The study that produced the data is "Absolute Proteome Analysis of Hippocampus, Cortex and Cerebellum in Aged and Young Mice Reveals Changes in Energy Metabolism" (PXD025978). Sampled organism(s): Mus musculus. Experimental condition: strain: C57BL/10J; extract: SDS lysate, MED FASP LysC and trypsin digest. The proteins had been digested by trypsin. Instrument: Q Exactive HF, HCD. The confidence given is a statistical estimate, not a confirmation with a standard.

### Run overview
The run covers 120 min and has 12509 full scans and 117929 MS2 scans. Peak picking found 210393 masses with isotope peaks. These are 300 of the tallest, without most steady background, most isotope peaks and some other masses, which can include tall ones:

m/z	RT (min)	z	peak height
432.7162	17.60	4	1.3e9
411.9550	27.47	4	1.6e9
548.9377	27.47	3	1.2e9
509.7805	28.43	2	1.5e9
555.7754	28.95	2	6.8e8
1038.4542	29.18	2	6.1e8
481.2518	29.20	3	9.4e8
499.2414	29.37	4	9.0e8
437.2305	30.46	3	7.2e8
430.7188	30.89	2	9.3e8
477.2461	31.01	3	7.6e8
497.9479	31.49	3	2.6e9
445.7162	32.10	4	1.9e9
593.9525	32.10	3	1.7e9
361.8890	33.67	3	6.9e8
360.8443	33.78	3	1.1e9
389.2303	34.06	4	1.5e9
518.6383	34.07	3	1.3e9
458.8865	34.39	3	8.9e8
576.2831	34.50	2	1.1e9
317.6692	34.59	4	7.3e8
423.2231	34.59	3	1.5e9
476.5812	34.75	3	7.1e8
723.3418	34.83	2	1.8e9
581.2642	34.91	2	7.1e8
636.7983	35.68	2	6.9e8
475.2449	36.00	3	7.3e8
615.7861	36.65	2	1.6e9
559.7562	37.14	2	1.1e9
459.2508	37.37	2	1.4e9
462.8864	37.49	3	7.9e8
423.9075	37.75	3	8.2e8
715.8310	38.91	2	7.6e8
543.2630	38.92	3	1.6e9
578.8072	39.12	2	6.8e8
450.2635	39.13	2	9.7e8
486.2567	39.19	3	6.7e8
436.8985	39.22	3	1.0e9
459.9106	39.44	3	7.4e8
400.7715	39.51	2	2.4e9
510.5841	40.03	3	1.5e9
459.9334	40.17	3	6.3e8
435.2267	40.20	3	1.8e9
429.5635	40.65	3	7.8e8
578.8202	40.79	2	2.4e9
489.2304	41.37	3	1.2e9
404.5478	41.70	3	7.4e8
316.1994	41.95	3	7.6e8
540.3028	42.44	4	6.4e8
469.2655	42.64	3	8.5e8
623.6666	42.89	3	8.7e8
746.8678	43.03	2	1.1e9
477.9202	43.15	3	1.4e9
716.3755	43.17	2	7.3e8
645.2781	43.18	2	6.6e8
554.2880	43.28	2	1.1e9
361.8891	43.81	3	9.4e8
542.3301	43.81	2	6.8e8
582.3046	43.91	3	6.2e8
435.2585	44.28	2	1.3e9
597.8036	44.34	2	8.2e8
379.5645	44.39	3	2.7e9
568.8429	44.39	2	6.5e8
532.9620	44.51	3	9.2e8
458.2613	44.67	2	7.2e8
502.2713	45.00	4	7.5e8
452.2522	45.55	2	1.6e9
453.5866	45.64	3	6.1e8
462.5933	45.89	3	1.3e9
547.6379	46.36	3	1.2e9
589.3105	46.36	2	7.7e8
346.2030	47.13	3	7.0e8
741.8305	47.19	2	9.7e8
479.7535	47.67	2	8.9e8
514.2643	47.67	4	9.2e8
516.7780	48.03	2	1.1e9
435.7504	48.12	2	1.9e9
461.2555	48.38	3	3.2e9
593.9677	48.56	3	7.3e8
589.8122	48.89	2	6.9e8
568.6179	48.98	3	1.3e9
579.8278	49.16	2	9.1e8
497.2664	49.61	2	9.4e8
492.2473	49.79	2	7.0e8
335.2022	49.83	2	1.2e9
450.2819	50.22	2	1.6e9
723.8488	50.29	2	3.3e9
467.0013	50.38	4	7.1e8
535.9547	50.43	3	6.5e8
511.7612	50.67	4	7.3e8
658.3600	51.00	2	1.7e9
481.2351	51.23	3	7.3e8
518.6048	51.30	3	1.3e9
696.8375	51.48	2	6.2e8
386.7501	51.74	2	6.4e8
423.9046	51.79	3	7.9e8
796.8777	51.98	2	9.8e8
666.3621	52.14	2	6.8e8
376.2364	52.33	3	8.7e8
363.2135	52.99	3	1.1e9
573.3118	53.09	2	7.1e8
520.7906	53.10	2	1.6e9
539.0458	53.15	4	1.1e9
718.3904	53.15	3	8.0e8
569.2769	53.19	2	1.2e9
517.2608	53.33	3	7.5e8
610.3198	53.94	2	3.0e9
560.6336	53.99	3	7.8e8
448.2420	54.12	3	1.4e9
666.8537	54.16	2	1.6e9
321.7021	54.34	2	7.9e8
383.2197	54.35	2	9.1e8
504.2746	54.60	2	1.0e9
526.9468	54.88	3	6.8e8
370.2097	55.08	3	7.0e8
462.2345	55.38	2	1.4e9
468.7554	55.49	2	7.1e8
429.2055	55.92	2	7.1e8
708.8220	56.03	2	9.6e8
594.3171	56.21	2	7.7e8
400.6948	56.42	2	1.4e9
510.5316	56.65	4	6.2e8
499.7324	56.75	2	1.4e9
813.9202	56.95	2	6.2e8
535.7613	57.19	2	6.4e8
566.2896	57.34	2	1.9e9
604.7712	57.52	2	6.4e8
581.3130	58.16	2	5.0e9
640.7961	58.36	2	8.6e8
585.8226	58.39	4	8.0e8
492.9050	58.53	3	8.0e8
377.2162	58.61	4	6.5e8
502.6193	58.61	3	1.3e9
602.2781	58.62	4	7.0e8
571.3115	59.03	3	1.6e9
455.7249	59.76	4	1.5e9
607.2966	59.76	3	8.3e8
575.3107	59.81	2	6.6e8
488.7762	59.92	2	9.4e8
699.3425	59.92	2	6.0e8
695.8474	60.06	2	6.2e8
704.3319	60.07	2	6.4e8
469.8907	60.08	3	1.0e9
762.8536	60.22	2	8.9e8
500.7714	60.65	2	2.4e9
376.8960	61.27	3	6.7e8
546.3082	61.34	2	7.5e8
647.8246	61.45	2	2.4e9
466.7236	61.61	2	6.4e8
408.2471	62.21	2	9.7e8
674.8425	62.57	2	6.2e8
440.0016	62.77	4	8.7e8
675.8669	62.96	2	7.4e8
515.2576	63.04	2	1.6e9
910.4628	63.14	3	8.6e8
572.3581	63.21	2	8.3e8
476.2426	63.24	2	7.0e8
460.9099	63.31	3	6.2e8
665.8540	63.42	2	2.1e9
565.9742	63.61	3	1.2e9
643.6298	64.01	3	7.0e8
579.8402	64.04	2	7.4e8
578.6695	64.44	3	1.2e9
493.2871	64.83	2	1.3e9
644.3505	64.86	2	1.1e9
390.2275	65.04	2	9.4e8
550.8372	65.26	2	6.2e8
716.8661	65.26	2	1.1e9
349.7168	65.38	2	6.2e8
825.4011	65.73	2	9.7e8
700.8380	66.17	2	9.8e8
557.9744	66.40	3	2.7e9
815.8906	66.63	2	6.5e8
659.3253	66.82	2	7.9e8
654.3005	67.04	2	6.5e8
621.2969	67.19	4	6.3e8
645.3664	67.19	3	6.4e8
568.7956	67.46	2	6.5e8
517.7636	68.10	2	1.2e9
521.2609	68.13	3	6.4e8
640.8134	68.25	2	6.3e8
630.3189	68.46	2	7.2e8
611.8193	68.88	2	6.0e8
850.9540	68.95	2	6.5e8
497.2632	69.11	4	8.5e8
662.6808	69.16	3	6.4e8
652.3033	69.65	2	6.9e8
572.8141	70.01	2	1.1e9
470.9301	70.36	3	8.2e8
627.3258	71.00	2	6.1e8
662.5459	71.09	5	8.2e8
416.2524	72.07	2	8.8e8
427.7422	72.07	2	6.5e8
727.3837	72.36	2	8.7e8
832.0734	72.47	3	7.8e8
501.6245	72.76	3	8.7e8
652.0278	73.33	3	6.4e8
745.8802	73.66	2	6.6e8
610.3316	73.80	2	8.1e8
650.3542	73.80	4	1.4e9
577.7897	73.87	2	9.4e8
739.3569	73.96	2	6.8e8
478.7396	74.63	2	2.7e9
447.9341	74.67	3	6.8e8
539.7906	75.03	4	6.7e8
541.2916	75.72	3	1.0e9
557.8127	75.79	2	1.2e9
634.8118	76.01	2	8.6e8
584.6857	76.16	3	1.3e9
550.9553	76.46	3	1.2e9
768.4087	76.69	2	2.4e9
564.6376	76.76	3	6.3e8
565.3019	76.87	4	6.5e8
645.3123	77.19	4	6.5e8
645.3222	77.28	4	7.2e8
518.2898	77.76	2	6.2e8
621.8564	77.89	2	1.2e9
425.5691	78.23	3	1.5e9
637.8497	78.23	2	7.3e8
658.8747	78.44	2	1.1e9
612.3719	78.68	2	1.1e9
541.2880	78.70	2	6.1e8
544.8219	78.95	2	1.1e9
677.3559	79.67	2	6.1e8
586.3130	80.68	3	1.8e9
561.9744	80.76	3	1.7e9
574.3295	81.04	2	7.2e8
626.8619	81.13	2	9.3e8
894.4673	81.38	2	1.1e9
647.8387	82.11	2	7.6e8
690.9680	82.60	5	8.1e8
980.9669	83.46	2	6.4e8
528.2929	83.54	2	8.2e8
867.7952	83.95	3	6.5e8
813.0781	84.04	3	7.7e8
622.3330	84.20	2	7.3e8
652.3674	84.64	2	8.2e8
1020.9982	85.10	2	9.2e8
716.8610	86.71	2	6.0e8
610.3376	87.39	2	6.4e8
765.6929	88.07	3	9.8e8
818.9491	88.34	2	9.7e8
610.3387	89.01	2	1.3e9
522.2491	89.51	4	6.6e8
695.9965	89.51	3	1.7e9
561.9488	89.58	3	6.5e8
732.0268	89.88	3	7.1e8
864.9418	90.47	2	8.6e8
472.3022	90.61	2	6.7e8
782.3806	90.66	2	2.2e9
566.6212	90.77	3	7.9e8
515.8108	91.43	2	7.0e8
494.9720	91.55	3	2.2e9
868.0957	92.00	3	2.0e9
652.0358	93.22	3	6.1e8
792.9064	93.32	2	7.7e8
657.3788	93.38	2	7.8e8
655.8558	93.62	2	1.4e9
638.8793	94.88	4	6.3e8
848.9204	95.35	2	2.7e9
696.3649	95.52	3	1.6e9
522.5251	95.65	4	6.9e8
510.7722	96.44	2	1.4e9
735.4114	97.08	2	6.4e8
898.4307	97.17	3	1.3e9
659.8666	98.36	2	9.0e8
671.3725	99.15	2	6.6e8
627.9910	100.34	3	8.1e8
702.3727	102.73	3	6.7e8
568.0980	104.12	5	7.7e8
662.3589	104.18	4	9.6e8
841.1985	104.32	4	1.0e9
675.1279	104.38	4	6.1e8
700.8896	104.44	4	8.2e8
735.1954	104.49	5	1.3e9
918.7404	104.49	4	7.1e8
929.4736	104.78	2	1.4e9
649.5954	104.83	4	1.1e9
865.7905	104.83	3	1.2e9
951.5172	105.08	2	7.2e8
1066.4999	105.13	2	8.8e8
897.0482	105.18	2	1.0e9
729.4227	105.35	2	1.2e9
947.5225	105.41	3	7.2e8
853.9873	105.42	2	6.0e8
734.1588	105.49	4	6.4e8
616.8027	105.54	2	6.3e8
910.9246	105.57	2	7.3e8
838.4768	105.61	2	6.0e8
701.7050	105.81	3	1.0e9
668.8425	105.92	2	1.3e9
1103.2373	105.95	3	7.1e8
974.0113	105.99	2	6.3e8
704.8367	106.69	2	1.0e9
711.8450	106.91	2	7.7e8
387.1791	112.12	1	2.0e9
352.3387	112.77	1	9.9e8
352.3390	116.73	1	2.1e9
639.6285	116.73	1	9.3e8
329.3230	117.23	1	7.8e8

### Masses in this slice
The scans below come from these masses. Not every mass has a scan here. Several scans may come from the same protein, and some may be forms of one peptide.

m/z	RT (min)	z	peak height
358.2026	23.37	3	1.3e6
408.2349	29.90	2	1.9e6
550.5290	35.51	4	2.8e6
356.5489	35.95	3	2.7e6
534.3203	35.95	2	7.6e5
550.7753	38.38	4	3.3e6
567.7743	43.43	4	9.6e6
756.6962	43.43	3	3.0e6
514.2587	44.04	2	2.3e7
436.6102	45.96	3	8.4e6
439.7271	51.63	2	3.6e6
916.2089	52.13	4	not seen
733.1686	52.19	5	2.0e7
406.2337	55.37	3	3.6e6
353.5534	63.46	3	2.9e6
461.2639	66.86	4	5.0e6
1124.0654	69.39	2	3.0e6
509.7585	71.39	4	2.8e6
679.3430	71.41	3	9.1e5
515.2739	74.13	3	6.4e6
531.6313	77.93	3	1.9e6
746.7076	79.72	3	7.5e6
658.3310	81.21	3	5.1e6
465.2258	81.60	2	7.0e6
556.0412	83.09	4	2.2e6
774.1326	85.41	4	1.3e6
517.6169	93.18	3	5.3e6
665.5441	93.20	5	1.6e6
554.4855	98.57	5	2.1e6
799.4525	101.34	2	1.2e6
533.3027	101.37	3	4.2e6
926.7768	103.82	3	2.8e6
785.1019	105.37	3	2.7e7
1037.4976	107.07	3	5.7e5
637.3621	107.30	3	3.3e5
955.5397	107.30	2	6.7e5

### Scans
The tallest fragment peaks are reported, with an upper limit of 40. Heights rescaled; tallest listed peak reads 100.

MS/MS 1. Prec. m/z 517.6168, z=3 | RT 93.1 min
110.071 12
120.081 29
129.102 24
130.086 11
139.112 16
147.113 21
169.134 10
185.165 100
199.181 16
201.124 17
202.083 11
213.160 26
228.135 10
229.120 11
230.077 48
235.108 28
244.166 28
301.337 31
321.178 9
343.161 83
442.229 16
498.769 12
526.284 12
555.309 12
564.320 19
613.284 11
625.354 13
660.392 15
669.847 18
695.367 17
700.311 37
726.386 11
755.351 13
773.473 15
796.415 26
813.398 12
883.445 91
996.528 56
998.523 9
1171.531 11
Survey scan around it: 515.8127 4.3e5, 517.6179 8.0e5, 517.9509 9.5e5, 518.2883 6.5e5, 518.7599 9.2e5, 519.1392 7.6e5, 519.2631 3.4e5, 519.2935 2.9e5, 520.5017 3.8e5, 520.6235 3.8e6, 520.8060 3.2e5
Peaks accounted for:
  147.113 y1 +K
  564.320 y4 +FNR
  695.367 y5 +M
  796.415 y6 +T
  883.445 y7 +S
  996.528 y8 +I
  498.769 y8^2
  669.847 y11^2 +NDI
  726.386 y12^2 +L
  213.160 b2 +VL
  442.229 b4 +ND
  555.309 b5 +I
  129.102 y1-H2O
  130.086 y1-NH3
  185.165 a2
  201.124 int. IS
  202.083 int. ND-CO
  228.135 int. LN
  229.120 int. DI
  230.077 int. ND
  343.161 int. LND
  120.081 immonium F
Call: VLNDIISTMFNRK
How sure: near certain, 99%
From: Protein OSCP1 (Oscp1, Q8BHW2)

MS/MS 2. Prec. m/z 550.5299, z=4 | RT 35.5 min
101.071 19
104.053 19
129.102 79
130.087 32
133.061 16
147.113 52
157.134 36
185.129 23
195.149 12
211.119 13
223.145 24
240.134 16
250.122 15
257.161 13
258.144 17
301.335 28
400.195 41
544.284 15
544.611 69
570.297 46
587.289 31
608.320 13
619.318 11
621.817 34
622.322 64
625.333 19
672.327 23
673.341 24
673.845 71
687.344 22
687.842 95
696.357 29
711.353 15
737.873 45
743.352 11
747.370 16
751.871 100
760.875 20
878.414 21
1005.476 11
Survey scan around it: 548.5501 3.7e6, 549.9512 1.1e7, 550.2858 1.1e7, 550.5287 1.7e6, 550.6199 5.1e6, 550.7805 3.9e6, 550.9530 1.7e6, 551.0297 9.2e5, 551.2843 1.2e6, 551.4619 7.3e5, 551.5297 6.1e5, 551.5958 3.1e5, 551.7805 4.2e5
Peaks accounted for:
  147.113 y1 +K
  250.122 y2 +C
  1005.476 y10
  587.289 y12^2 +PA
  672.327 y20^3
  185.129 b2 +AL
  129.102 y1-H2O
  130.087 y1-NH3
  157.134 a2
  101.071 immonium Q
Call: ALVARQENGSPAGGDARGLECK
How sure: toss-up, 60%
From: Acyl-CoA:lysophosphatidylglycerol acyltransferase 1 (Lpgat1, Q91YX5), if the peptide is right

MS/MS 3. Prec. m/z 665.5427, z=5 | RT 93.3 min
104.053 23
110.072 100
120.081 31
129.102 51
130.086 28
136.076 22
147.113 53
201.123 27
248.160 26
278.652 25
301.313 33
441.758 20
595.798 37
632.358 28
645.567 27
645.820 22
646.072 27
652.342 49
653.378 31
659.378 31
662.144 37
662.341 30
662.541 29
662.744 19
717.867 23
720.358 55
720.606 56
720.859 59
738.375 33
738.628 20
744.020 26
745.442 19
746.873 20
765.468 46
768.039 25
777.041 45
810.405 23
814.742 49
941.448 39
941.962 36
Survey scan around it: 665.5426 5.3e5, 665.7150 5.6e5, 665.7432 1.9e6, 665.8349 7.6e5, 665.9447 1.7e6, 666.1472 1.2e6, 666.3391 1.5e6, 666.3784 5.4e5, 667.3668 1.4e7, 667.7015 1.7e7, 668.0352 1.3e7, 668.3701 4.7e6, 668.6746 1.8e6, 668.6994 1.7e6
Peaks accounted for:
  147.113 y1 +K
  248.160 y2 +T
  632.358 y6
  745.442 y7 +L
  441.758 y8^2 +H
  653.378 y12^2
  278.652 b4^2
  595.798 b10^2
  652.342 b11^2 +I
  717.867 b12^2 +M
  810.405 b14^2 +GQ
  941.448 b16^2 +FD
  744.020 b19^3 +HPN
  777.041 b20^3 +V
  814.742 b21^3 +I
  129.102 y1-H2O
  130.086 y1-NH3
  662.144 precursor-NH3^5
  201.123 int. LS
  104.053 immonium M
  110.072 immonium H
  120.081 immonium F
  662.341 precursor-NH3^5 isotope
  662.541 precursor-NH3^5 2nd isotope
  662.744 precursor-NH3^5 3rd isotope
Call: QRRDFLSEASIMGQFDHPNVIHLEGVVTK
How sure: near certain, 99%
From: Ephrin type-B receptor 2 (Ephb2, P54763)

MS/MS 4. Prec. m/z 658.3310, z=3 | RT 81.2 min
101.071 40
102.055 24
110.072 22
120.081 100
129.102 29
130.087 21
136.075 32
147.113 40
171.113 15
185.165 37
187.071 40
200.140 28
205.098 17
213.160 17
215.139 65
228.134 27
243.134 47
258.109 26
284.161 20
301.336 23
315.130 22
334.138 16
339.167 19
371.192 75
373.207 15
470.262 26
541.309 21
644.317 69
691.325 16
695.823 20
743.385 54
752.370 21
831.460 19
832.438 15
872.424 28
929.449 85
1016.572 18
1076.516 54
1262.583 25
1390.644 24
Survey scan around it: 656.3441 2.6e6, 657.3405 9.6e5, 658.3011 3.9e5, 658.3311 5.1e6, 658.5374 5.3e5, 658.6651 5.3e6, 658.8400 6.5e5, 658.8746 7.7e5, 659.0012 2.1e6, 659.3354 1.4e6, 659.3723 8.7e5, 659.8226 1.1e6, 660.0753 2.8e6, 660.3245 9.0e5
Peaks accounted for:
  147.113 y1 +K
  541.309 y5
  644.317 y6 +C
  743.385 y7 +V
  872.424 y8 +E
  929.449 y9 +G
  1076.516 y10 +F
  1262.583 y12 +GE
  1390.644 y14 +GA
  695.823 y14^2
  752.370 y15^2 +I
  243.134 b2 +IE
  371.192 b3 +Q
  470.262 b4 +V
  129.102 y1-H2O
  130.087 y1-NH3
  215.139 a2
  171.113 int. IG
  185.165 int. VI-CO
  187.071 int. GE
  200.140 int. QV-CO
  205.098 int. FG
  213.160 int. VI
  228.134 int. QV
  258.109 int. EQ
  315.130 int. GAGE
  334.138 int. GEF
  101.071 immonium Q
  102.055 immonium E
  110.072 immonium H
  120.081 immonium F
Call: IEQVIGAGEFGEVCSGHLK
How sure: near certain, 99%
From: Ephrin type-B receptor 2 (Ephb2, P54763)

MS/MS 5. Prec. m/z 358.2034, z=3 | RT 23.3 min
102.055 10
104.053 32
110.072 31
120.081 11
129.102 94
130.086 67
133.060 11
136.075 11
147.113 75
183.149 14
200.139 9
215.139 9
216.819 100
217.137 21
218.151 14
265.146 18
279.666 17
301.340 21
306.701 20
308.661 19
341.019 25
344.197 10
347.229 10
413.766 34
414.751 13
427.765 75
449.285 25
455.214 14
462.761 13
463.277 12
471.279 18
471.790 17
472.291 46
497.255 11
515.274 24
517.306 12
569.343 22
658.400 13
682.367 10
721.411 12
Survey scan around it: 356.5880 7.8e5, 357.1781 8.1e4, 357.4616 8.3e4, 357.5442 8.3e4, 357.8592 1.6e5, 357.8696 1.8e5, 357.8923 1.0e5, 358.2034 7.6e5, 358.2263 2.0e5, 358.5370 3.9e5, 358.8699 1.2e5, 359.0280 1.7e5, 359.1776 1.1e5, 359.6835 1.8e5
Peaks accounted for:
  147.113 y1 +K
  347.229 y3 +SL
  279.666 y5^2 +PN
  471.279 y8^2 +IRN
  515.274 b4
  129.102 y1-H2O
  130.086 y1-NH3
  462.761 y8-NH3^2
  217.137 a2
  104.053 immonium M
Call: MIRNPNSLK
How sure: near certain, 98%
From: Ephrin type-B receptor 2 (Ephb2, P54763)

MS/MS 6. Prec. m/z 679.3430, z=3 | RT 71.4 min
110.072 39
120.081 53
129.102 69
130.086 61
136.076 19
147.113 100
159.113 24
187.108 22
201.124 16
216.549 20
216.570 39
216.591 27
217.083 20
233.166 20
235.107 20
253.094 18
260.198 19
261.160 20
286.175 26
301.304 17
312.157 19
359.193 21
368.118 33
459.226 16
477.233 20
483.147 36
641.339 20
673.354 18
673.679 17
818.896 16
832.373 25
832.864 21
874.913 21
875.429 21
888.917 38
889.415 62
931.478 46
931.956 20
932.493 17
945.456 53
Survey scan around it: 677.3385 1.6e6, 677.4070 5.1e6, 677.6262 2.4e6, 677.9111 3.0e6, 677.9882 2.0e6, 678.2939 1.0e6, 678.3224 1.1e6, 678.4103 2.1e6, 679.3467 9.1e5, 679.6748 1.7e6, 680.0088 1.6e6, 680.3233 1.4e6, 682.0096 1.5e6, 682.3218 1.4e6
Peaks accounted for:
  147.113 y1 +K
  260.198 y2 +L
  889.415 b7
  832.373 b14^2
  888.917 b15^2 +L
  945.456 b16^2 +L
  129.102 y1-H2O
  130.086 y1-NH3
  235.107 a2
  120.081 immonium F
Call: DFERMPLSEASDRELLK
How sure: very likely, 90%
From: Ribosome-releasing factor 2, mitochondrial (Gfm2, Q8R2Q4)

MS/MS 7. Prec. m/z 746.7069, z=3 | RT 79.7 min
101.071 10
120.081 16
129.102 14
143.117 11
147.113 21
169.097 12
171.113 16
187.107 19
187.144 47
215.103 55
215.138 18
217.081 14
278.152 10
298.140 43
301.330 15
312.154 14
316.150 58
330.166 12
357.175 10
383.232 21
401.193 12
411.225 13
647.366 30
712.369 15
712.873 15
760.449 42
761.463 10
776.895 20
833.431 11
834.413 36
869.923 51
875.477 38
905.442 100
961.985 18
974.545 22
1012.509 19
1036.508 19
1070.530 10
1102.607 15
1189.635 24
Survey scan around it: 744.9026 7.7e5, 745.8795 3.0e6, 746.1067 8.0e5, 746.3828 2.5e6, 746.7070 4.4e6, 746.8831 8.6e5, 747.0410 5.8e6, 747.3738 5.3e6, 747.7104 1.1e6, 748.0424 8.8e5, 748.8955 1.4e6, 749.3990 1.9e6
Peaks accounted for:
  147.113 y1 +K
  278.152 y2 +M
  647.366 y6
  760.449 y7 +L
  875.477 y8 +D
  974.545 y9 +V
  1102.607 y10 +Q
  1189.635 y11 +S
  712.369 y13^2 +SF
  776.895 y14^2 +E
  834.413 y15^2 +D
  869.923 y16^2 +A
  905.442 y17^2 +A
  961.985 y18^2 +I
  1012.509 y19^2 +T
  215.103 b2 +VD
  316.150 b3 +T
  129.102 y1-H2O
  298.140 b3-H2O
  411.225 b4-H2O
  187.107 a2
  143.117 int. LG-CO
  171.113 int. LG
  187.144 int. TI-CO
  215.138 int. TI
  217.081 int. DT
  312.154 int. DTI-H2O
  330.166 int. DTI
  101.071 immonium Q
  120.081 immonium F
  712.873 y13^2 isotope
Call: VDTIAADESFSQVDLGGRVMK
How sure: near certain, 99%
From: Ephrin type-B receptor 2 (Ephb2, P54763)

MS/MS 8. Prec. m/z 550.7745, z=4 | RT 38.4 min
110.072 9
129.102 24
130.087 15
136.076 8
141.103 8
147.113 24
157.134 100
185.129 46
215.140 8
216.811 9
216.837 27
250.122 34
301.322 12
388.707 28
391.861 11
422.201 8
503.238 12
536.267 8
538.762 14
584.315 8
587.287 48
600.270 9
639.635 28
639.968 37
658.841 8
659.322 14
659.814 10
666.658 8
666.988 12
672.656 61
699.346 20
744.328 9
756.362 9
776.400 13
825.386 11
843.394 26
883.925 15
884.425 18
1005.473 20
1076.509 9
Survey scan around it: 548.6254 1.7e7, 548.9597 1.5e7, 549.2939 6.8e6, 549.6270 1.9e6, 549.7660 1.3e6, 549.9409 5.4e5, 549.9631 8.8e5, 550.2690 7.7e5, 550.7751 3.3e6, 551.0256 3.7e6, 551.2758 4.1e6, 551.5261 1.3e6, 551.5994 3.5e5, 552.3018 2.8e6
Peaks accounted for:
  147.113 y1 +K
  250.122 y2 +C
  776.400 y7
  388.707 y7^2
  1005.473 y10 +GGD
  503.238 y10^2
  1076.509 y11 +A
  538.762 y11^2
  587.287 y12^2 +P
  391.861 y12^3
  659.322 y14^2 +GS
  639.635 y19^3
  672.656 y20^3 +V
  185.129 b2 +AL
  129.102 y1-H2O
  130.087 y1-NH3
  157.134 a2
  639.968 y19^3 isotope
Call: ALVARQEN(+0.98)GSPAGGDARGLECK
How sure: likely, 80%
From: Acyl-CoA:lysophosphatidylglycerol acyltransferase 1 (Lpgat1, Q91YX5), if the peptide is right

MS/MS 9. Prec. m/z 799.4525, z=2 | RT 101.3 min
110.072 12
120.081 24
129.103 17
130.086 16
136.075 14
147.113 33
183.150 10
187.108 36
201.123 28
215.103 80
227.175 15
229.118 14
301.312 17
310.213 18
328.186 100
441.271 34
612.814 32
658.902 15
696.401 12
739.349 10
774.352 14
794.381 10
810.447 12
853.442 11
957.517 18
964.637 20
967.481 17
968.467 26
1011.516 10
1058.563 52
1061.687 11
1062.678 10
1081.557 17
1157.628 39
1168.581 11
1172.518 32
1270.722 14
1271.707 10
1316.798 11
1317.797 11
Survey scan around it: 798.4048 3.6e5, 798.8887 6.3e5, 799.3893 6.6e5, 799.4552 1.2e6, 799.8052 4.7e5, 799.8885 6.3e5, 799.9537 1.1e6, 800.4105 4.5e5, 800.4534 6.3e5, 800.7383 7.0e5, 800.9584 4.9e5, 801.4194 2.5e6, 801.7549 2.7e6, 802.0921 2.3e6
Peaks accounted for:
  147.113 y1 +K
  696.401 y6
  810.447 y7 +N
  957.517 y8 +F
  1058.563 y9 +T
  1157.628 y10 +V
  1270.722 y11 +L
  215.103 b2 +DV
  328.186 b3 +L
  441.271 b4 +L
  129.103 y1-H2O
  130.086 y1-NH3
  187.108 a2
  201.123 int. VT
  227.175 int. LL
  229.118 int. LD
  110.072 immonium H
  120.081 immonium F
Call: DVLLVTFNHLDAIK
How sure: near certain, 99%
From: Protein OSCP1 (Oscp1, Q8BHW2)

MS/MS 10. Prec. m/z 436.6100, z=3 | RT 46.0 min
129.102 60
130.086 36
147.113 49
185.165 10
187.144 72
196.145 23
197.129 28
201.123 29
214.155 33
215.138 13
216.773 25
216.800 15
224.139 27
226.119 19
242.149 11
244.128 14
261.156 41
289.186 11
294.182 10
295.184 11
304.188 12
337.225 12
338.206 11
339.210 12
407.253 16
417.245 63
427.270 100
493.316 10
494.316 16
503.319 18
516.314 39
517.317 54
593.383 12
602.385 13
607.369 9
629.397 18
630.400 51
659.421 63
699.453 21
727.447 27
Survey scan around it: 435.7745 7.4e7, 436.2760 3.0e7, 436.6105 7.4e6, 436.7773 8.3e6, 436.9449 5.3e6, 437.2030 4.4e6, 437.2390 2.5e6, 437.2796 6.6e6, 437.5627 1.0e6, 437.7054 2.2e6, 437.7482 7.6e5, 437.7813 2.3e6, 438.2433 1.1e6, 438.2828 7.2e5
Peaks accounted for:
  147.113 y1 +K
  289.186 y3 +AA
  503.319 y5 +TL
  602.385 y6 +V
  407.253 b3 +LRH
  607.369 b5 +LS
  304.188 b5^2
  129.102 y1-H2O
  130.086 y1-NH3
  201.123 y2-NH3
  295.184 b5-H2O^2
Call: LRHLSVVTLAAK
How sure: near certain, 99%
From: COP9 signalosome complex subunit 7a (Cops7a, Q9CZ04)

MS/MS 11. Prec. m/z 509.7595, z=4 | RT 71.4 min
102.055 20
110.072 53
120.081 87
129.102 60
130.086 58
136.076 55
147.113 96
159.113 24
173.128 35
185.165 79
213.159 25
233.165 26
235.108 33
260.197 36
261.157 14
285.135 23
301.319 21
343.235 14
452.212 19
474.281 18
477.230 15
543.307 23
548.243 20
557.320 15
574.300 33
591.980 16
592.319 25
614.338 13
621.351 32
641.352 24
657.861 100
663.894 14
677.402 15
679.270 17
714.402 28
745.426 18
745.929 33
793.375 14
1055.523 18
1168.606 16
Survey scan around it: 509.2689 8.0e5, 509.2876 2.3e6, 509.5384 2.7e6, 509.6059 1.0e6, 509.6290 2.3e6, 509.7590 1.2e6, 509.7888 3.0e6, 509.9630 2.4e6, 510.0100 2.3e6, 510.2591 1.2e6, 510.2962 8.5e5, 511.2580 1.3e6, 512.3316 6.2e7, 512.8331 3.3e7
Peaks accounted for:
  147.113 y1 +K
  260.197 y2 +L
  574.300 y10^2
  591.980 y15^3
  548.243 b4
  129.102 y1-H2O
  130.086 y1-NH3
  235.108 a2
  102.055 immonium E
  120.081 immonium F
  592.319 y15^3 isotope
Call: DFERMPLSEASDRELLK
How sure: very likely, 90%
From: Ribosome-releasing factor 2, mitochondrial (Gfm2, Q8R2Q4)

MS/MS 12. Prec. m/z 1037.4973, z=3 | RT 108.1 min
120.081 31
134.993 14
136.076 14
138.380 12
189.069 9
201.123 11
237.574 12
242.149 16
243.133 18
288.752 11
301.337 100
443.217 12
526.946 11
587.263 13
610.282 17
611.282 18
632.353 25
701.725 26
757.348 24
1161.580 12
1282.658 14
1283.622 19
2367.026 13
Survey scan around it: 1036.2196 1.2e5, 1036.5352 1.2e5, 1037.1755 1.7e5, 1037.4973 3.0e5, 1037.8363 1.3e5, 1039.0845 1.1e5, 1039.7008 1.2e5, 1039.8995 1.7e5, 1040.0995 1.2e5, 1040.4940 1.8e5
Peaks accounted for: -
Call: not identified

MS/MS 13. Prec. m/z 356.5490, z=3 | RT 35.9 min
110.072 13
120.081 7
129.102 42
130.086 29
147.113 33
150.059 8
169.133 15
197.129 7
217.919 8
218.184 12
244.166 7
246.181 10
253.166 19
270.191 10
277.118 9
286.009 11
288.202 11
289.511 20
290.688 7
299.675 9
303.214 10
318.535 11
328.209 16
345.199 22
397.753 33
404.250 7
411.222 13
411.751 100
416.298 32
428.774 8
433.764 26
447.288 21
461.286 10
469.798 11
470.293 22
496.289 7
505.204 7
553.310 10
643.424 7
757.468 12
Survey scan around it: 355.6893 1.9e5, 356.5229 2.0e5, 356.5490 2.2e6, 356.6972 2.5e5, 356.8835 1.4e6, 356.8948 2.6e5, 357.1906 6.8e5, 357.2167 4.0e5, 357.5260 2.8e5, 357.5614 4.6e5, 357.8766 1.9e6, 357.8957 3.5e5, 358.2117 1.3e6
Peaks accounted for:
  147.113 y1 +K
  303.214 y2 +R
  416.298 y3 +I
  643.424 y5 +NL
  757.468 y6 +N
  428.774 y7^2 +V
  318.535 y8^3 +P
  129.102 y1-H2O
  130.086 y1-NH3
Call: NPVNNLIRK
How sure: near certain, 99%
From: Nectin-3 (Nectin3, Q9JLB9)

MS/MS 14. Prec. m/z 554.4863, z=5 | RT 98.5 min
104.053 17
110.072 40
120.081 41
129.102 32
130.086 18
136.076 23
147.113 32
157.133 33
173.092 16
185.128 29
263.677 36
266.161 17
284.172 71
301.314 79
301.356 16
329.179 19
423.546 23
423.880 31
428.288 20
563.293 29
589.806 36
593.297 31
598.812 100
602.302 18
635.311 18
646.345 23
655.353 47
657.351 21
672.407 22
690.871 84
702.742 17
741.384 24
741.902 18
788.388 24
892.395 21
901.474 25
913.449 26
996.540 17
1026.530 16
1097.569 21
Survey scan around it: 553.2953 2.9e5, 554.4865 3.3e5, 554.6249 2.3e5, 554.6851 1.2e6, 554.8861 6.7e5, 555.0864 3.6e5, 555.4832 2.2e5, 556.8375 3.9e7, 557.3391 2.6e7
Peaks accounted for: -
Call: none found

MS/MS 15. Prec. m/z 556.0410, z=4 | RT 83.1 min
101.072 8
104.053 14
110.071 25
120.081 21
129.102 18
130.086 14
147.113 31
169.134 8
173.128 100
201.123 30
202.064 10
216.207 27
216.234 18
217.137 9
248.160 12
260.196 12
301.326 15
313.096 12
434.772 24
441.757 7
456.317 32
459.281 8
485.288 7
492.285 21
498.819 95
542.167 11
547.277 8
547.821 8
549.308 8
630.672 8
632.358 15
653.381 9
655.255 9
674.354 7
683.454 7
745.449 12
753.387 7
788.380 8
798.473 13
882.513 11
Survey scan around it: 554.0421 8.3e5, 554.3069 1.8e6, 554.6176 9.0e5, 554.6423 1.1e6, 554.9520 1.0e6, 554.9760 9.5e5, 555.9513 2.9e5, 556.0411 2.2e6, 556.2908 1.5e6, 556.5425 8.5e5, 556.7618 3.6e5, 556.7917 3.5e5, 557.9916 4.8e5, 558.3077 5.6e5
Against scan 3, this peptide measures about 1102.54 Da lighter. Shared peaks include that scan's y1, y2, y6, y7, y8^2 and y12^2.
Peaks accounted for:
  147.113 y1 +K
  248.160 y2 +T
  632.358 y6
  745.449 y7 +L
  882.513 y8 +H
  441.757 y8^2
  547.821 y10^2 +VI
  653.381 y12^2 +PN
  630.672 y17^3
  674.354 y18^3 +M
  201.123 b2 +SI
  129.102 y1-H2O
  130.086 y1-NH3
  173.128 a2
  101.072 immonium Q
  104.053 immonium M
  110.071 immonium H
  120.081 immonium F
Call: SIMGQFDHPNVIHLEGVVTK
How sure: very likely, 90%
From: Ephrin type-B receptor 2 (Ephb2, P54763)

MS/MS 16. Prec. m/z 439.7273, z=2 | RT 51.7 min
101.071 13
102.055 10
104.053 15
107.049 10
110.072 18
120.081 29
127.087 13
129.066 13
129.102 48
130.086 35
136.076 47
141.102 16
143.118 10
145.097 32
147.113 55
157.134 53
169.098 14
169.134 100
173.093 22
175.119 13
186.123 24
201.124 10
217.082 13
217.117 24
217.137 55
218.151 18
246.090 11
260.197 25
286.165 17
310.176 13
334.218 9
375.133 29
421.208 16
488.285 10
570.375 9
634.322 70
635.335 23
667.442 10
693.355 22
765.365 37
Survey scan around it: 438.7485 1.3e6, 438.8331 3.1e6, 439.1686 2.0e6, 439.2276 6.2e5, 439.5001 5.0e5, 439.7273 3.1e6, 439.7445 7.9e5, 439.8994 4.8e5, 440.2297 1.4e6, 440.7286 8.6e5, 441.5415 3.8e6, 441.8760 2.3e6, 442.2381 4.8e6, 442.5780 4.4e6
Peaks accounted for:
  147.113 y1 +K
  260.197 y2 +I
  634.322 y6
  765.365 y7 +M
  129.102 y1-H2O
  130.086 y1-NH3
  217.137 a2
  246.090 int. MGG
  375.133 int. GGME
  102.055 immonium E
  104.053 immonium M
Call: LMGGMEIK
How sure: near certain, 99%
From: Protein OSCP1 (Oscp1, Q8BHW2)

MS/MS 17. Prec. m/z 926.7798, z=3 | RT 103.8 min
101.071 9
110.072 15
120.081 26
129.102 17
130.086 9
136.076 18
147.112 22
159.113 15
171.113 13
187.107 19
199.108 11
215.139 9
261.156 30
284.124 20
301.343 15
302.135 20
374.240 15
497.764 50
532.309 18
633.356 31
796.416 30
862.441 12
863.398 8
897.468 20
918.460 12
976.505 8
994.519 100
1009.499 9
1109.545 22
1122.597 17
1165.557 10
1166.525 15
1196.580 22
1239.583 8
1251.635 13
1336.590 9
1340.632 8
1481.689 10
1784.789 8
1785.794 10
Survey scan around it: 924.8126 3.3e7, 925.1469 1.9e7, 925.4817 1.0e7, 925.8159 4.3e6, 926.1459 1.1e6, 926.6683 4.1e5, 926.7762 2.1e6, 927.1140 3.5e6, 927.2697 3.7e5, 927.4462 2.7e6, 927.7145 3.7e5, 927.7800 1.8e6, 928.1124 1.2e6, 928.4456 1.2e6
Peaks accounted for:
  147.112 y1 +K
  261.156 y3 +GG
  374.240 y4 +L
  532.309 y6 +SA
  633.356 y7 +T
  796.416 y8 +Y
  897.468 y9 +T
  994.519 y10 +P
  497.764 y10^2
  1109.545 y11 +D
  1196.580 y12 +S
  1165.557 y22^2
  187.107 b2 +VS
  302.135 b3 +D
  862.441 b8
  1009.499 b9 +F
  1122.597 b10 +L
  1251.635 b11 +E
  1481.689 b13 +DD
  1784.789 b16 +TSD
  129.102 y1-H2O
  130.086 y1-NH3
  976.505 y10-H2O
  284.124 b3-H2O
  159.113 a2
  171.113 int. GL
  199.108 int. PT
  120.081 immonium F
  136.076 immonium Y
  1785.794 b16 isotope
Call: VSDFGLSRFLEDDTSDPTYTSALGGK
How sure: very likely, 90%
From: Ephrin type-B receptor 2 (Ephb2, P54763)

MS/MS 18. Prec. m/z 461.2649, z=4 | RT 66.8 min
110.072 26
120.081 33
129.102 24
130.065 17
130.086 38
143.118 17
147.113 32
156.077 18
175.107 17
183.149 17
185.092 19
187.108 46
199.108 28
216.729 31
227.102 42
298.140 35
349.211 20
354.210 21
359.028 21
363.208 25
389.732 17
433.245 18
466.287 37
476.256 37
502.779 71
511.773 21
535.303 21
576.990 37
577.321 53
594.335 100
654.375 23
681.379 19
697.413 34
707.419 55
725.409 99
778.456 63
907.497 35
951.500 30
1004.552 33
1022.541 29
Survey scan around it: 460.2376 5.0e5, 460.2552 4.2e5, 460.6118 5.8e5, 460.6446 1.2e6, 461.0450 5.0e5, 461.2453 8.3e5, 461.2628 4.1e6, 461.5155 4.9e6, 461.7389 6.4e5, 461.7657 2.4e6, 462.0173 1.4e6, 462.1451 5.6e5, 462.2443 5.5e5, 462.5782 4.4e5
Peaks accounted for:
  147.113 y1 +K
  594.335 y4 +QYR
  707.419 y5 +I
  354.210 y5^2
  778.456 y6 +A
  389.732 y6^2
  907.497 y7 +E
  1004.552 y8 +P
  502.779 y8^2
  576.990 y14^3
  129.102 y1-H2O
  130.086 y1-NH3
  183.149 a2
  298.140 int. APE
  654.375 int. PIRWT
  725.409 int. PIRWTA
  577.321 y14^3 isotope
Call: IPIRWTAPEAIQYRK
How sure: near certain, 99%
From: Ephrin type-B receptor 2 (Ephb2, P54763)

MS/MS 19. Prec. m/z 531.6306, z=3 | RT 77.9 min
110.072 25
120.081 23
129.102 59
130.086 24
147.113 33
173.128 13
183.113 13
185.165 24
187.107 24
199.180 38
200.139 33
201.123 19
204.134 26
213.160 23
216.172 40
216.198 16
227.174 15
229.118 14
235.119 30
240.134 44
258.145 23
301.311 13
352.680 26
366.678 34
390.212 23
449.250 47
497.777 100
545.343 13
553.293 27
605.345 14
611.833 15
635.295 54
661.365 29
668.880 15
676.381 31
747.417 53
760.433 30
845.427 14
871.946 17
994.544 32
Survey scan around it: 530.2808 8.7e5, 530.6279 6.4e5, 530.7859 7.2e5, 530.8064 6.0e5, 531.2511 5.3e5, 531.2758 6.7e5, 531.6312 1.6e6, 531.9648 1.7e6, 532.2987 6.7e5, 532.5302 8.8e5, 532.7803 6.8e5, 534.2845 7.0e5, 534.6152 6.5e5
Peaks accounted for:
  147.113 y1 +K
  204.134 y2 +G
  390.212 y3 +W
  661.365 y6 +TAV
  760.433 y7 +V
  449.250 y8^2 +H
  994.544 y9 +P
  497.777 y9^2
  611.833 y11^2 +VE
  258.145 b3 +GSI
  129.102 y1-H2O
  130.086 y1-NH3
  187.107 y2-NH3
  553.293 y10-H2O^2
  240.134 b3-H2O
  173.128 int. SI-CO
  183.113 int. SI-H2O
  185.165 int. IV-CO
  199.180 int. II-CO
  201.123 int. SI
  213.160 int. IV
  227.174 int. II
  229.118 int. VE
  235.119 int. PH
  110.072 immonium H
Call: GSIIVEPHVTAVWGK
How sure: near certain, 99%
From: Nectin-3 (Nectin3, Q9JLB9)

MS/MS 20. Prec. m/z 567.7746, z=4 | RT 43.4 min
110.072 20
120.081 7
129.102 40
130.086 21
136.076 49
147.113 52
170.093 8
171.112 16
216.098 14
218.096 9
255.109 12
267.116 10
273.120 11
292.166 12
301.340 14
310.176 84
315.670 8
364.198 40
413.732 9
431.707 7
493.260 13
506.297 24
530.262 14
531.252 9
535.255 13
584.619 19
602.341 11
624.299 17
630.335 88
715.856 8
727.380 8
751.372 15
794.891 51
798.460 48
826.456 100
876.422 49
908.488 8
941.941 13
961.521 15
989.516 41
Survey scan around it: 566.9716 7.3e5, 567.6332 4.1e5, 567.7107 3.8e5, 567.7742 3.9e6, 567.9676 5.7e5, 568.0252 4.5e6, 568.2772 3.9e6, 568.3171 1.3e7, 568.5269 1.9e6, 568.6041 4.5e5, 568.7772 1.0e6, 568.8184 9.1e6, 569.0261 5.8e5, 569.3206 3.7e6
Peaks accounted for:
  147.113 y1 +K
  493.260 y5
  624.299 y6 +M
  431.707 y8^2 +TH
  715.856 y13^2
  751.372 y14^2 +A
  794.891 y15^2 +S
  530.262 y15^3
  876.422 y16^2 +Y
  584.619 y16^3
  941.941 y17^2 +M
  171.112 b2 +LG
  129.102 y1-H2O
  130.086 y1-NH3
  255.109 int. GTN-H2O
  273.120 int. GTN
  110.072 immonium H
  136.076 immonium Y
Call: LGTNMYSASRPVETHMSATSK
How sure: near certain, 99%
From: Protein OSCP1 (Oscp1, Q8BHW2)

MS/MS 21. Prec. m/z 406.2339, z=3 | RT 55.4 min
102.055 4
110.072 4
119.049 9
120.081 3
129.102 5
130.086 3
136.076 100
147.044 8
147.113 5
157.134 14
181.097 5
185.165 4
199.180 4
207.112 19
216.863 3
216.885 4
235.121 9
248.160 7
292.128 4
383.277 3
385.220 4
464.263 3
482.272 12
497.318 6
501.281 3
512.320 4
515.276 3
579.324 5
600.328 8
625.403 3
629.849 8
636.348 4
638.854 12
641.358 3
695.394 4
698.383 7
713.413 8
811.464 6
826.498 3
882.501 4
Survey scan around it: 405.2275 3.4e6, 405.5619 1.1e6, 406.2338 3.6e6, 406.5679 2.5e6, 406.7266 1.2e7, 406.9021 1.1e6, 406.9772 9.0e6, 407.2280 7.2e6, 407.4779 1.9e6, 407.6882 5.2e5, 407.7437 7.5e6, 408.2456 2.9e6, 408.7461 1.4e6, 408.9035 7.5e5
Peaks accounted for:
  147.113 y1 +K
  497.318 y4 +PRP
  600.328 y5 +C
  713.413 y6 +L
  826.498 y7 +L
  292.128 b2 +YQ
  129.102 y1-H2O
  130.086 y1-NH3
  136.076 immonium Y
Call: YQVLLCPRPK
How sure: near certain, 99%
From: Protein OSCP1 (Oscp1, Q8BHW2)
Another precursor seems to contribute: YALLRLEEGPPHTK [z=4] - y2 248.160, y3 385.220, y4 482.272, y5 579.324, y6 636.348

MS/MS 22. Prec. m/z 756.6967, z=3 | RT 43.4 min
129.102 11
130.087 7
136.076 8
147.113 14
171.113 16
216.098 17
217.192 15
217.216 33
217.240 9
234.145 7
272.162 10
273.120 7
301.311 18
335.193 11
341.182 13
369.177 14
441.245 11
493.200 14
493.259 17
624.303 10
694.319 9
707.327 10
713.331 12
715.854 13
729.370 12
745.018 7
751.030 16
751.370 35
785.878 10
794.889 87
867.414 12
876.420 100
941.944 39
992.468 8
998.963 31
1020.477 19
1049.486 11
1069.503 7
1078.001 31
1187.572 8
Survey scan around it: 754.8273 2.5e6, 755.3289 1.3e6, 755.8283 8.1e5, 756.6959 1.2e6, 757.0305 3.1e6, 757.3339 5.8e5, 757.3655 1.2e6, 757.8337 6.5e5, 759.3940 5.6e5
Same neutral mass as scan 20, at another charge and at about the same time. The peaks in common include scan 20's y1, y5, y6, y13^2, y14^2, y15^2, y16^2 and y17^2.
Peaks accounted for:
  147.113 y1 +K
  234.145 y2 +S
  335.193 y3 +T
  493.259 y5 +SA
  624.303 y6 +M
  1187.572 y11
  715.854 y13^2 +SR
  751.370 y14^2 +A
  794.889 y15^2 +S
  876.420 y16^2 +Y
  941.944 y17^2 +M
  998.963 y18^2 +N
  1049.486 y19^2 +T
  1078.001 y20^2 +G
  171.113 b2 +LG
  272.162 b3 +T
  129.102 y1-H2O
  130.087 y1-NH3
  785.878 y15-H2O^2
  867.414 y16-H2O^2
  369.177 b4-NH3
  751.030 precursor-NH3^3
  216.098 int. TN
  273.120 int. GTN
  136.076 immonium Y
Call: LGTNMYSASRPVETHMSATSK
How sure: near certain, 99%
From: Protein OSCP1 (Oscp1, Q8BHW2)

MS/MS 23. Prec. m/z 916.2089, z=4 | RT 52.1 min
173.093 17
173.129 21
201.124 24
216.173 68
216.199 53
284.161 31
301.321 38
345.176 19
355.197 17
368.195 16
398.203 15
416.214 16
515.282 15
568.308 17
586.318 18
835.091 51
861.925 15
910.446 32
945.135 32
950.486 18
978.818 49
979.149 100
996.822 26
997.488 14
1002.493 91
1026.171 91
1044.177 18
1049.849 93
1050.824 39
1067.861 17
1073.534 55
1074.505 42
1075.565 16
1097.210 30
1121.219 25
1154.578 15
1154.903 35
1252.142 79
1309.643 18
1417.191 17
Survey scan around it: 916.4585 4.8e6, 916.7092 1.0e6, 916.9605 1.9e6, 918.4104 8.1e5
Peaks accounted for:
  368.195 y10^3
  1252.142 y22^2
  835.091 y22^3
  1309.643 y23^2 +D
  1417.191 y25^2 +SQ
  945.135 y25^3
  978.818 y26^3 +T
  1002.493 y27^3 +A
  1026.171 y28^3 +A
  1049.849 y29^3 +A
  1073.534 y30^3 +A
  1097.210 y31^3 +A
  1154.578 y33^3 +TA
  201.124 b2 +VT
  515.282 b6
  586.318 b7 +A
  997.488 b20^2
  284.161 b3-H2O
  355.197 b4-H2O
  568.308 b7-H2O
  173.129 a2
  173.093 int. TA
  345.176 int. TTAA
  979.149 y26^3 isotope
  1154.903 y33^3 isotope
Call: VTTAAAAAATSQDPEQHLTELREPASGTNQRQPSK
How sure: very likely, 90%
From: COP9 signalosome complex subunit 7a (Cops7a, Q9CZ04)

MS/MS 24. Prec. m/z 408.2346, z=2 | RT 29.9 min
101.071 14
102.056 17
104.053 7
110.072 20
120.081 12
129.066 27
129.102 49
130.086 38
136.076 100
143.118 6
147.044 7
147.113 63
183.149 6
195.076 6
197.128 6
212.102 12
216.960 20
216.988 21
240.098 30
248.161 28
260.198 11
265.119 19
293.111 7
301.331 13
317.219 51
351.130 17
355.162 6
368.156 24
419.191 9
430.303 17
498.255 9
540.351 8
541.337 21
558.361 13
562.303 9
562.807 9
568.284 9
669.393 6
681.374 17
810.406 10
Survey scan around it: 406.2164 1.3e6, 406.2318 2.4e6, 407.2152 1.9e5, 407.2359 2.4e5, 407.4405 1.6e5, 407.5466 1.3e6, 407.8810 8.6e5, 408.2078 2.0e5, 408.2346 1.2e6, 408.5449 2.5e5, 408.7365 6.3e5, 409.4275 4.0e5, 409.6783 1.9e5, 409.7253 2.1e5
Peaks accounted for:
  147.113 y1 +K
  260.198 y2 +L
  317.219 y3 +G
  430.303 y4 +L
  558.361 y5 +Q
  129.102 y1-H2O
  130.086 y1-NH3
  541.337 y5-NH3
  669.393 y6-NH3
  240.098 b2-H2O
  368.156 b3-H2O
  102.056 a1
  101.071 immonium Q
Call: EQQLGLK
How sure: very likely, 95%
From: COP9 signalosome complex subunit 7a (Cops7a, Q9CZ04)

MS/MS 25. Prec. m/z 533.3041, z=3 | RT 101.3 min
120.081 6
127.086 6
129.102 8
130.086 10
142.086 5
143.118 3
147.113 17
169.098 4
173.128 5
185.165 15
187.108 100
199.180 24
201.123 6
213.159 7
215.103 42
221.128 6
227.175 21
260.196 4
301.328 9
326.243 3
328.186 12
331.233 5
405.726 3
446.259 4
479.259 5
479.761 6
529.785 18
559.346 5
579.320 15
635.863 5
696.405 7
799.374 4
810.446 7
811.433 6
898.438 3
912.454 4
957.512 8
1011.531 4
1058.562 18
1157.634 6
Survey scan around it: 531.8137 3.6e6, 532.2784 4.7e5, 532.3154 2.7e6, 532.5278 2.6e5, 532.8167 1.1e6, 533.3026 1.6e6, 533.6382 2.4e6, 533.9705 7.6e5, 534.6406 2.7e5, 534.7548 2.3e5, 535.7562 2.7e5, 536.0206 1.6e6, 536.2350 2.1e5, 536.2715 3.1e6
Same neutral mass as scan 9, at another charge and at about the same time. The peaks in common include scan 9's b2, b3, y1, y6, y7, y8, y9 and y10.
Peaks accounted for:
  147.113 y1 +K
  260.196 y2 +I
  331.233 y3 +A
  446.259 y4 +D
  559.346 y5 +L
  696.405 y6 +H
  810.446 y7 +N
  405.726 y7^2
  957.512 y8 +F
  479.259 y8^2
  1058.562 y9 +T
  529.785 y9^2
  1157.634 y10 +V
  579.320 y10^2
  635.863 y11^2 +L
  215.103 b2 +DV
  328.186 b3 +L
  129.102 y1-H2O
  130.086 y1-NH3
  187.108 a2
  173.128 int. VT-CO
  185.165 int. VL-CO
  199.180 int. LL-CO
  201.123 int. VT
  213.159 int. VL
  227.175 int. LL
  326.243 int. VLL
  120.081 immonium F
  479.761 y8^2 isotope
Call: DVLLVTFNHLDAIK
How sure: near certain, 99%
From: Protein OSCP1 (Oscp1, Q8BHW2)

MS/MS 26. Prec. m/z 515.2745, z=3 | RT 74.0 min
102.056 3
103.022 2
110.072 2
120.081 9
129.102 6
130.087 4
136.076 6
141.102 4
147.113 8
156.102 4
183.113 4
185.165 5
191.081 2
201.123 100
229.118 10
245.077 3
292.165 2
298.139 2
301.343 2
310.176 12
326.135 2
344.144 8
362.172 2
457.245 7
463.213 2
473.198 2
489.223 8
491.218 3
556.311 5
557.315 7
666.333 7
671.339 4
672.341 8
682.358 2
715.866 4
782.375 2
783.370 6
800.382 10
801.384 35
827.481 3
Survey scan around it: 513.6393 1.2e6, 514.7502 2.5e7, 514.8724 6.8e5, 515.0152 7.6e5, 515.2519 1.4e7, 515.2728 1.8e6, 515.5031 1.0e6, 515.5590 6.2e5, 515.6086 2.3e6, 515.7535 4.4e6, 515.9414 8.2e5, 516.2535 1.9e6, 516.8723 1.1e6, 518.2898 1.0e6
Peaks accounted for:
  489.223 y4
  666.333 y11^2
  715.866 y12^2 +V
  827.481 b7
  185.165 a2
  102.056 immonium E
Call: IVLRLECVEPNCR
How sure: very likely, 85%
From: Large ribosomal subunit protein eL42 (Rpl36a, P83882)
Another precursor seems to contribute: DIEDVFYK [z=2] - y1 147.113, b2 229.118, y2 310.176, y3 457.245, y4 556.311, y5 671.339, y6 800.382

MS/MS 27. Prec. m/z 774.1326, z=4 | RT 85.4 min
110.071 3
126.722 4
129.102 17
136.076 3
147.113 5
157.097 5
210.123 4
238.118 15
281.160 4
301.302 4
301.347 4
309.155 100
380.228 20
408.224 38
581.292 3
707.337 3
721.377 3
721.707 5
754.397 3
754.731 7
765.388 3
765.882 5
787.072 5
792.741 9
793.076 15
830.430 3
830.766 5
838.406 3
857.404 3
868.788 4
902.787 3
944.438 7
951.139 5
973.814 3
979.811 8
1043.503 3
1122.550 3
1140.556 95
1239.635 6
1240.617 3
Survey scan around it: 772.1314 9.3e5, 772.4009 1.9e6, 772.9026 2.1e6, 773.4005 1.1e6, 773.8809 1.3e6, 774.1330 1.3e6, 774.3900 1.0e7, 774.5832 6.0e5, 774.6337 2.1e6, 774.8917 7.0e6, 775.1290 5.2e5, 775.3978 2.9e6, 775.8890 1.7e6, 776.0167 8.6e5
Peaks accounted for: -
Call: not identified

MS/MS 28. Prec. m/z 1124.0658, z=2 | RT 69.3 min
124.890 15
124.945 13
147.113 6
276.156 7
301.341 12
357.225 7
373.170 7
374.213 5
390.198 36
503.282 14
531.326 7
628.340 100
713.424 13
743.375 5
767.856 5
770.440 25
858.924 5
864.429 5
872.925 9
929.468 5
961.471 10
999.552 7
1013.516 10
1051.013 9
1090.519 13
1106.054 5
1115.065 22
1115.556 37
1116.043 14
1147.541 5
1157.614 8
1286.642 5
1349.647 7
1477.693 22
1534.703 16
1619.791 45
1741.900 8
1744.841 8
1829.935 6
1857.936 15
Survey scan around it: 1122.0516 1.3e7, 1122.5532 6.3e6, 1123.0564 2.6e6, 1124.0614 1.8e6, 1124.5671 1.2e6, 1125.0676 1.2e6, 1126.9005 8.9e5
Peaks accounted for: -
Call: unidentified

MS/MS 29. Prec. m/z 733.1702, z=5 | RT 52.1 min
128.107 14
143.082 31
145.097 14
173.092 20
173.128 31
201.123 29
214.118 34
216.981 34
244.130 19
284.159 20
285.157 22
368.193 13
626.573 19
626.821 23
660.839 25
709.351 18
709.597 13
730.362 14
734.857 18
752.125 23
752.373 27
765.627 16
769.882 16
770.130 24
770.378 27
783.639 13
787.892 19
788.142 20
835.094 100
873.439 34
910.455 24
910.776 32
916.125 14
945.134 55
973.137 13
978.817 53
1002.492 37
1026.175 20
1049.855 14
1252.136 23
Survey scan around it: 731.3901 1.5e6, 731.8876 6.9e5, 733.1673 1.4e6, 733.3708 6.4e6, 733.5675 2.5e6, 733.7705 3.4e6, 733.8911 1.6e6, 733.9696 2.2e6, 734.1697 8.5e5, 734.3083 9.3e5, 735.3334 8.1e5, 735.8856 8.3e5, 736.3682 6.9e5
The same neutral mass as scan 23, in a different charge state and at about the same time. Recurring here: scan 23's y10^3, y22^2, y22^3, y25^3, y26^3, y27^3, y28^3 and y29^3.
Peaks accounted for:
  368.193 y10^3
  1252.136 y22^2
  835.094 y22^3
  873.439 y23^3 +D
  916.125 y24^3 +Q
  945.134 y25^3 +S
  978.817 y26^3 +T
  1002.492 y27^3 +A
  1026.175 y28^3 +A
  1049.855 y29^3 +A
  201.123 b2 +VT
  626.821 y12-H2O^2
  769.882 y14-NH3^2
  284.159 b3-H2O
  173.128 a2
  143.082 int. AA
  145.097 int. TA-CO
  173.092 int. TA
  214.118 int. AAA
  244.130 int. TAA
  285.157 int. AAAA
  770.378 y14-NH3^2 isotope
Call: VTTAAAAAATSQDPEQHLTELREPASGTNQRQPSK
How sure: very likely, 90%
From: COP9 signalosome complex subunit 7a (Cops7a, Q9CZ04)

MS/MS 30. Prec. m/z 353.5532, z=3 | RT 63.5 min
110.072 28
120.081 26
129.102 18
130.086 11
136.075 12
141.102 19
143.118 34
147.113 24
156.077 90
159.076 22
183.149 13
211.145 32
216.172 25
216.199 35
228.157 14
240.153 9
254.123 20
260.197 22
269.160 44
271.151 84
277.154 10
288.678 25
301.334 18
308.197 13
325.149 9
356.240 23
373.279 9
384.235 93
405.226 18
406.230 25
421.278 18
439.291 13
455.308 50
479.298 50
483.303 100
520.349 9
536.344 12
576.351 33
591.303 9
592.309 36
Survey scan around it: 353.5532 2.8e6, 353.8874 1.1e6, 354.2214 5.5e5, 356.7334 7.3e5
Peaks accounted for: -
Call: none found

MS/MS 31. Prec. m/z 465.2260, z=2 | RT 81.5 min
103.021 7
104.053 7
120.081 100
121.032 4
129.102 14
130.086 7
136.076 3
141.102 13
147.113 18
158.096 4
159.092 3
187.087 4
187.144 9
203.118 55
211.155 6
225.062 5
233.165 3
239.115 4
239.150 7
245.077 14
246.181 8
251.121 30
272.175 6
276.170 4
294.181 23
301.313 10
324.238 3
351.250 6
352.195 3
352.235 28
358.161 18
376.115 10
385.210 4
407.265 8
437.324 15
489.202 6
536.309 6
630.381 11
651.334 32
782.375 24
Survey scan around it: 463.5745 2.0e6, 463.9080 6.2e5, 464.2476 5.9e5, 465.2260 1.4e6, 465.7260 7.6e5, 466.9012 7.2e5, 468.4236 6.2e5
Peaks accounted for:
  147.113 y1 +K
  294.181 y2 +F
  407.265 y3 +L
  536.309 y4 +E
  651.334 y5 +D
  782.375 y6 +M
  129.102 y1-H2O
  130.086 y1-NH3
  276.170 y2-H2O
  251.121 a2
  245.077 int. DE
  358.161 int. DEL
  376.115 int. MDE
  489.202 int. MDEL
  104.053 immonium M
  120.081 immonium F
Call: FMDELFK
How sure: near certain, 99%
From: Protein OSCP1 (Oscp1, Q8BHW2)

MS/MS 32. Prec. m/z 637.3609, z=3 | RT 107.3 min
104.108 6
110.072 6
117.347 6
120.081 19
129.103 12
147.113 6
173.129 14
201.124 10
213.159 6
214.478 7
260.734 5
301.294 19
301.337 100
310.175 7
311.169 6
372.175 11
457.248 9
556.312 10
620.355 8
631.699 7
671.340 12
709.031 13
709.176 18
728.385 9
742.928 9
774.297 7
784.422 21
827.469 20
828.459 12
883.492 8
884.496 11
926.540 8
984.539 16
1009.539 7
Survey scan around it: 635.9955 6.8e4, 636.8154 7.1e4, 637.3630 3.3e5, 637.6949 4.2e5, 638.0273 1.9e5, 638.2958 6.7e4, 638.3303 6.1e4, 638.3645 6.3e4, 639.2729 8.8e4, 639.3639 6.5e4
Peaks accounted for:
  147.113 y1 +K
  310.175 y2 +Y
  457.248 y3 +F
  556.312 y4 +V
  671.340 y5 +D
  784.422 y6 +I
  883.492 y7 +V
  984.539 y8 +T
  372.175 b3 +(+42.01)-TDL
  728.385 b6 +LRS
  827.469 b7 +V
  926.540 b8 +V
  129.103 y1-H2O
  120.081 immonium F
Call: (+42.01)-TDLLRSVVTVIDVFYK
How sure: near certain, 99%
From: Filaggrin-2 (FLG2, Q5D862, Homo sapiens), a common contaminant

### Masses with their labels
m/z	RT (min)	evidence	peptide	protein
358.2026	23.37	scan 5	MIRNPNSLK	Ephb2
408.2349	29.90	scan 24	EQQLGLK	Cops7a
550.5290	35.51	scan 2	ALVARQENGSPAGGDARGLECK (uncertain)	Lpgat1, if the peptide is right
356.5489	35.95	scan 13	NPVNNLIRK	Nectin3
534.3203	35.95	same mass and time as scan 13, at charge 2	NPVNNLIRK	Nectin3
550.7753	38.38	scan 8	ALVARQEN(+0.98)GSPAGGDARGLECK (uncertain)	Lpgat1, if the peptide is right
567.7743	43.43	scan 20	LGTNMYSASRPVETHMSATSK	Oscp1
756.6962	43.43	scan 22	LGTNMYSASRPVETHMSATSK	Oscp1
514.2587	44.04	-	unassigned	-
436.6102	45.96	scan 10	LRHLSVVTLAAK	Cops7a
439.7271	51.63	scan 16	LMGGMEIK	Oscp1
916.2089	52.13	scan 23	VTTAAAAAATSQDPEQHLTELREPASGTNQRQPSK	Cops7a
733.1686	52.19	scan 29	VTTAAAAAATSQDPEQHLTELREPASGTNQRQPSK	Cops7a
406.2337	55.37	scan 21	YQVLLCPRPK	Oscp1
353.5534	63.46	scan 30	unassigned	-
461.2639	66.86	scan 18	IPIRWTAPEAIQYRK	Ephb2
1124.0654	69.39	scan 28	unassigned	-
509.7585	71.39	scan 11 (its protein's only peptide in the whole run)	DFERMPLSEASDRELLK	Gfm2 (rests on one peptide)
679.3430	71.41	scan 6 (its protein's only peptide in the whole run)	DFERMPLSEASDRELLK	Gfm2 (rests on one peptide)
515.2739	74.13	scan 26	IVLRLECVEPNCR	Rpl36a
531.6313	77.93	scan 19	GSIIVEPHVTAVWGK	Nectin3
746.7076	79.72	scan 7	VDTIAADESFSQVDLGGRVMK	Ephb2
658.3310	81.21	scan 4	IEQVIGAGEFGEVCSGHLK	Ephb2
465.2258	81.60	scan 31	FMDELFK	Oscp1
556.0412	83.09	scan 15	SIMGQFDHPNVIHLEGVVTK	Ephb2
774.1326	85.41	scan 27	unassigned	-
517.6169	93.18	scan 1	VLNDIISTMFNRK	Oscp1
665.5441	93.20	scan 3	QRRDFLSEASIMGQFDHPNVIHLEGVVTK	Ephb2
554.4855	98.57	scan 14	unassigned	-
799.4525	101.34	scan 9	DVLLVTFNHLDAIK	Oscp1
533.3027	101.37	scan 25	DVLLVTFNHLDAIK	Oscp1
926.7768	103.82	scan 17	VSDFGLSRFLEDDTSDPTYTSALGGK	Ephb2
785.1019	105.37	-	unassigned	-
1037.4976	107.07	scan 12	unassigned	-
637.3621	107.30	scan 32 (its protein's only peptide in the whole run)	(+42.01)-TDLLRSVVTVIDVFYK	FLG2 of Homo sapiens, a contaminant (rests on one peptide)
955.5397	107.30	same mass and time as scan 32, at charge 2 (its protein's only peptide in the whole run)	(+42.01)-TDLLRSVVTVIDVFYK	FLG2 of Homo sapiens, a contaminant (rests on one peptide)

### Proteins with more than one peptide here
- Scans 1, 9, 16, 20, 21, 22, 25 and 31: 6 peptides of Protein OSCP1 (Oscp1, Q8BHW2). These scans cover residues 38-57, 100-123, 246-266 and 292-299 of its 379 residues.
- Scans 3, 4, 5, 7, 15, 17 and 18: 7 peptides of Ephrin type-B receptor 2 (Ephb2, P54763). These scans cover residues 138-158, 623-641, 663-691, 762-802 and 883-891 of its 986 residues.
- Scans 10, 23, 24 and 29: 3 peptides of COP9 signalosome complex subunit 7a (Cops7a, Q9CZ04). These scans cover residues 96-107, 200-206 and 222-256 of its 275 residues.
- Scans 13 and 19: 2 peptides of Nectin-3 (Nectin3, Q9JLB9). These scans cover residues 58-72 and 476-484 of its 549 residues.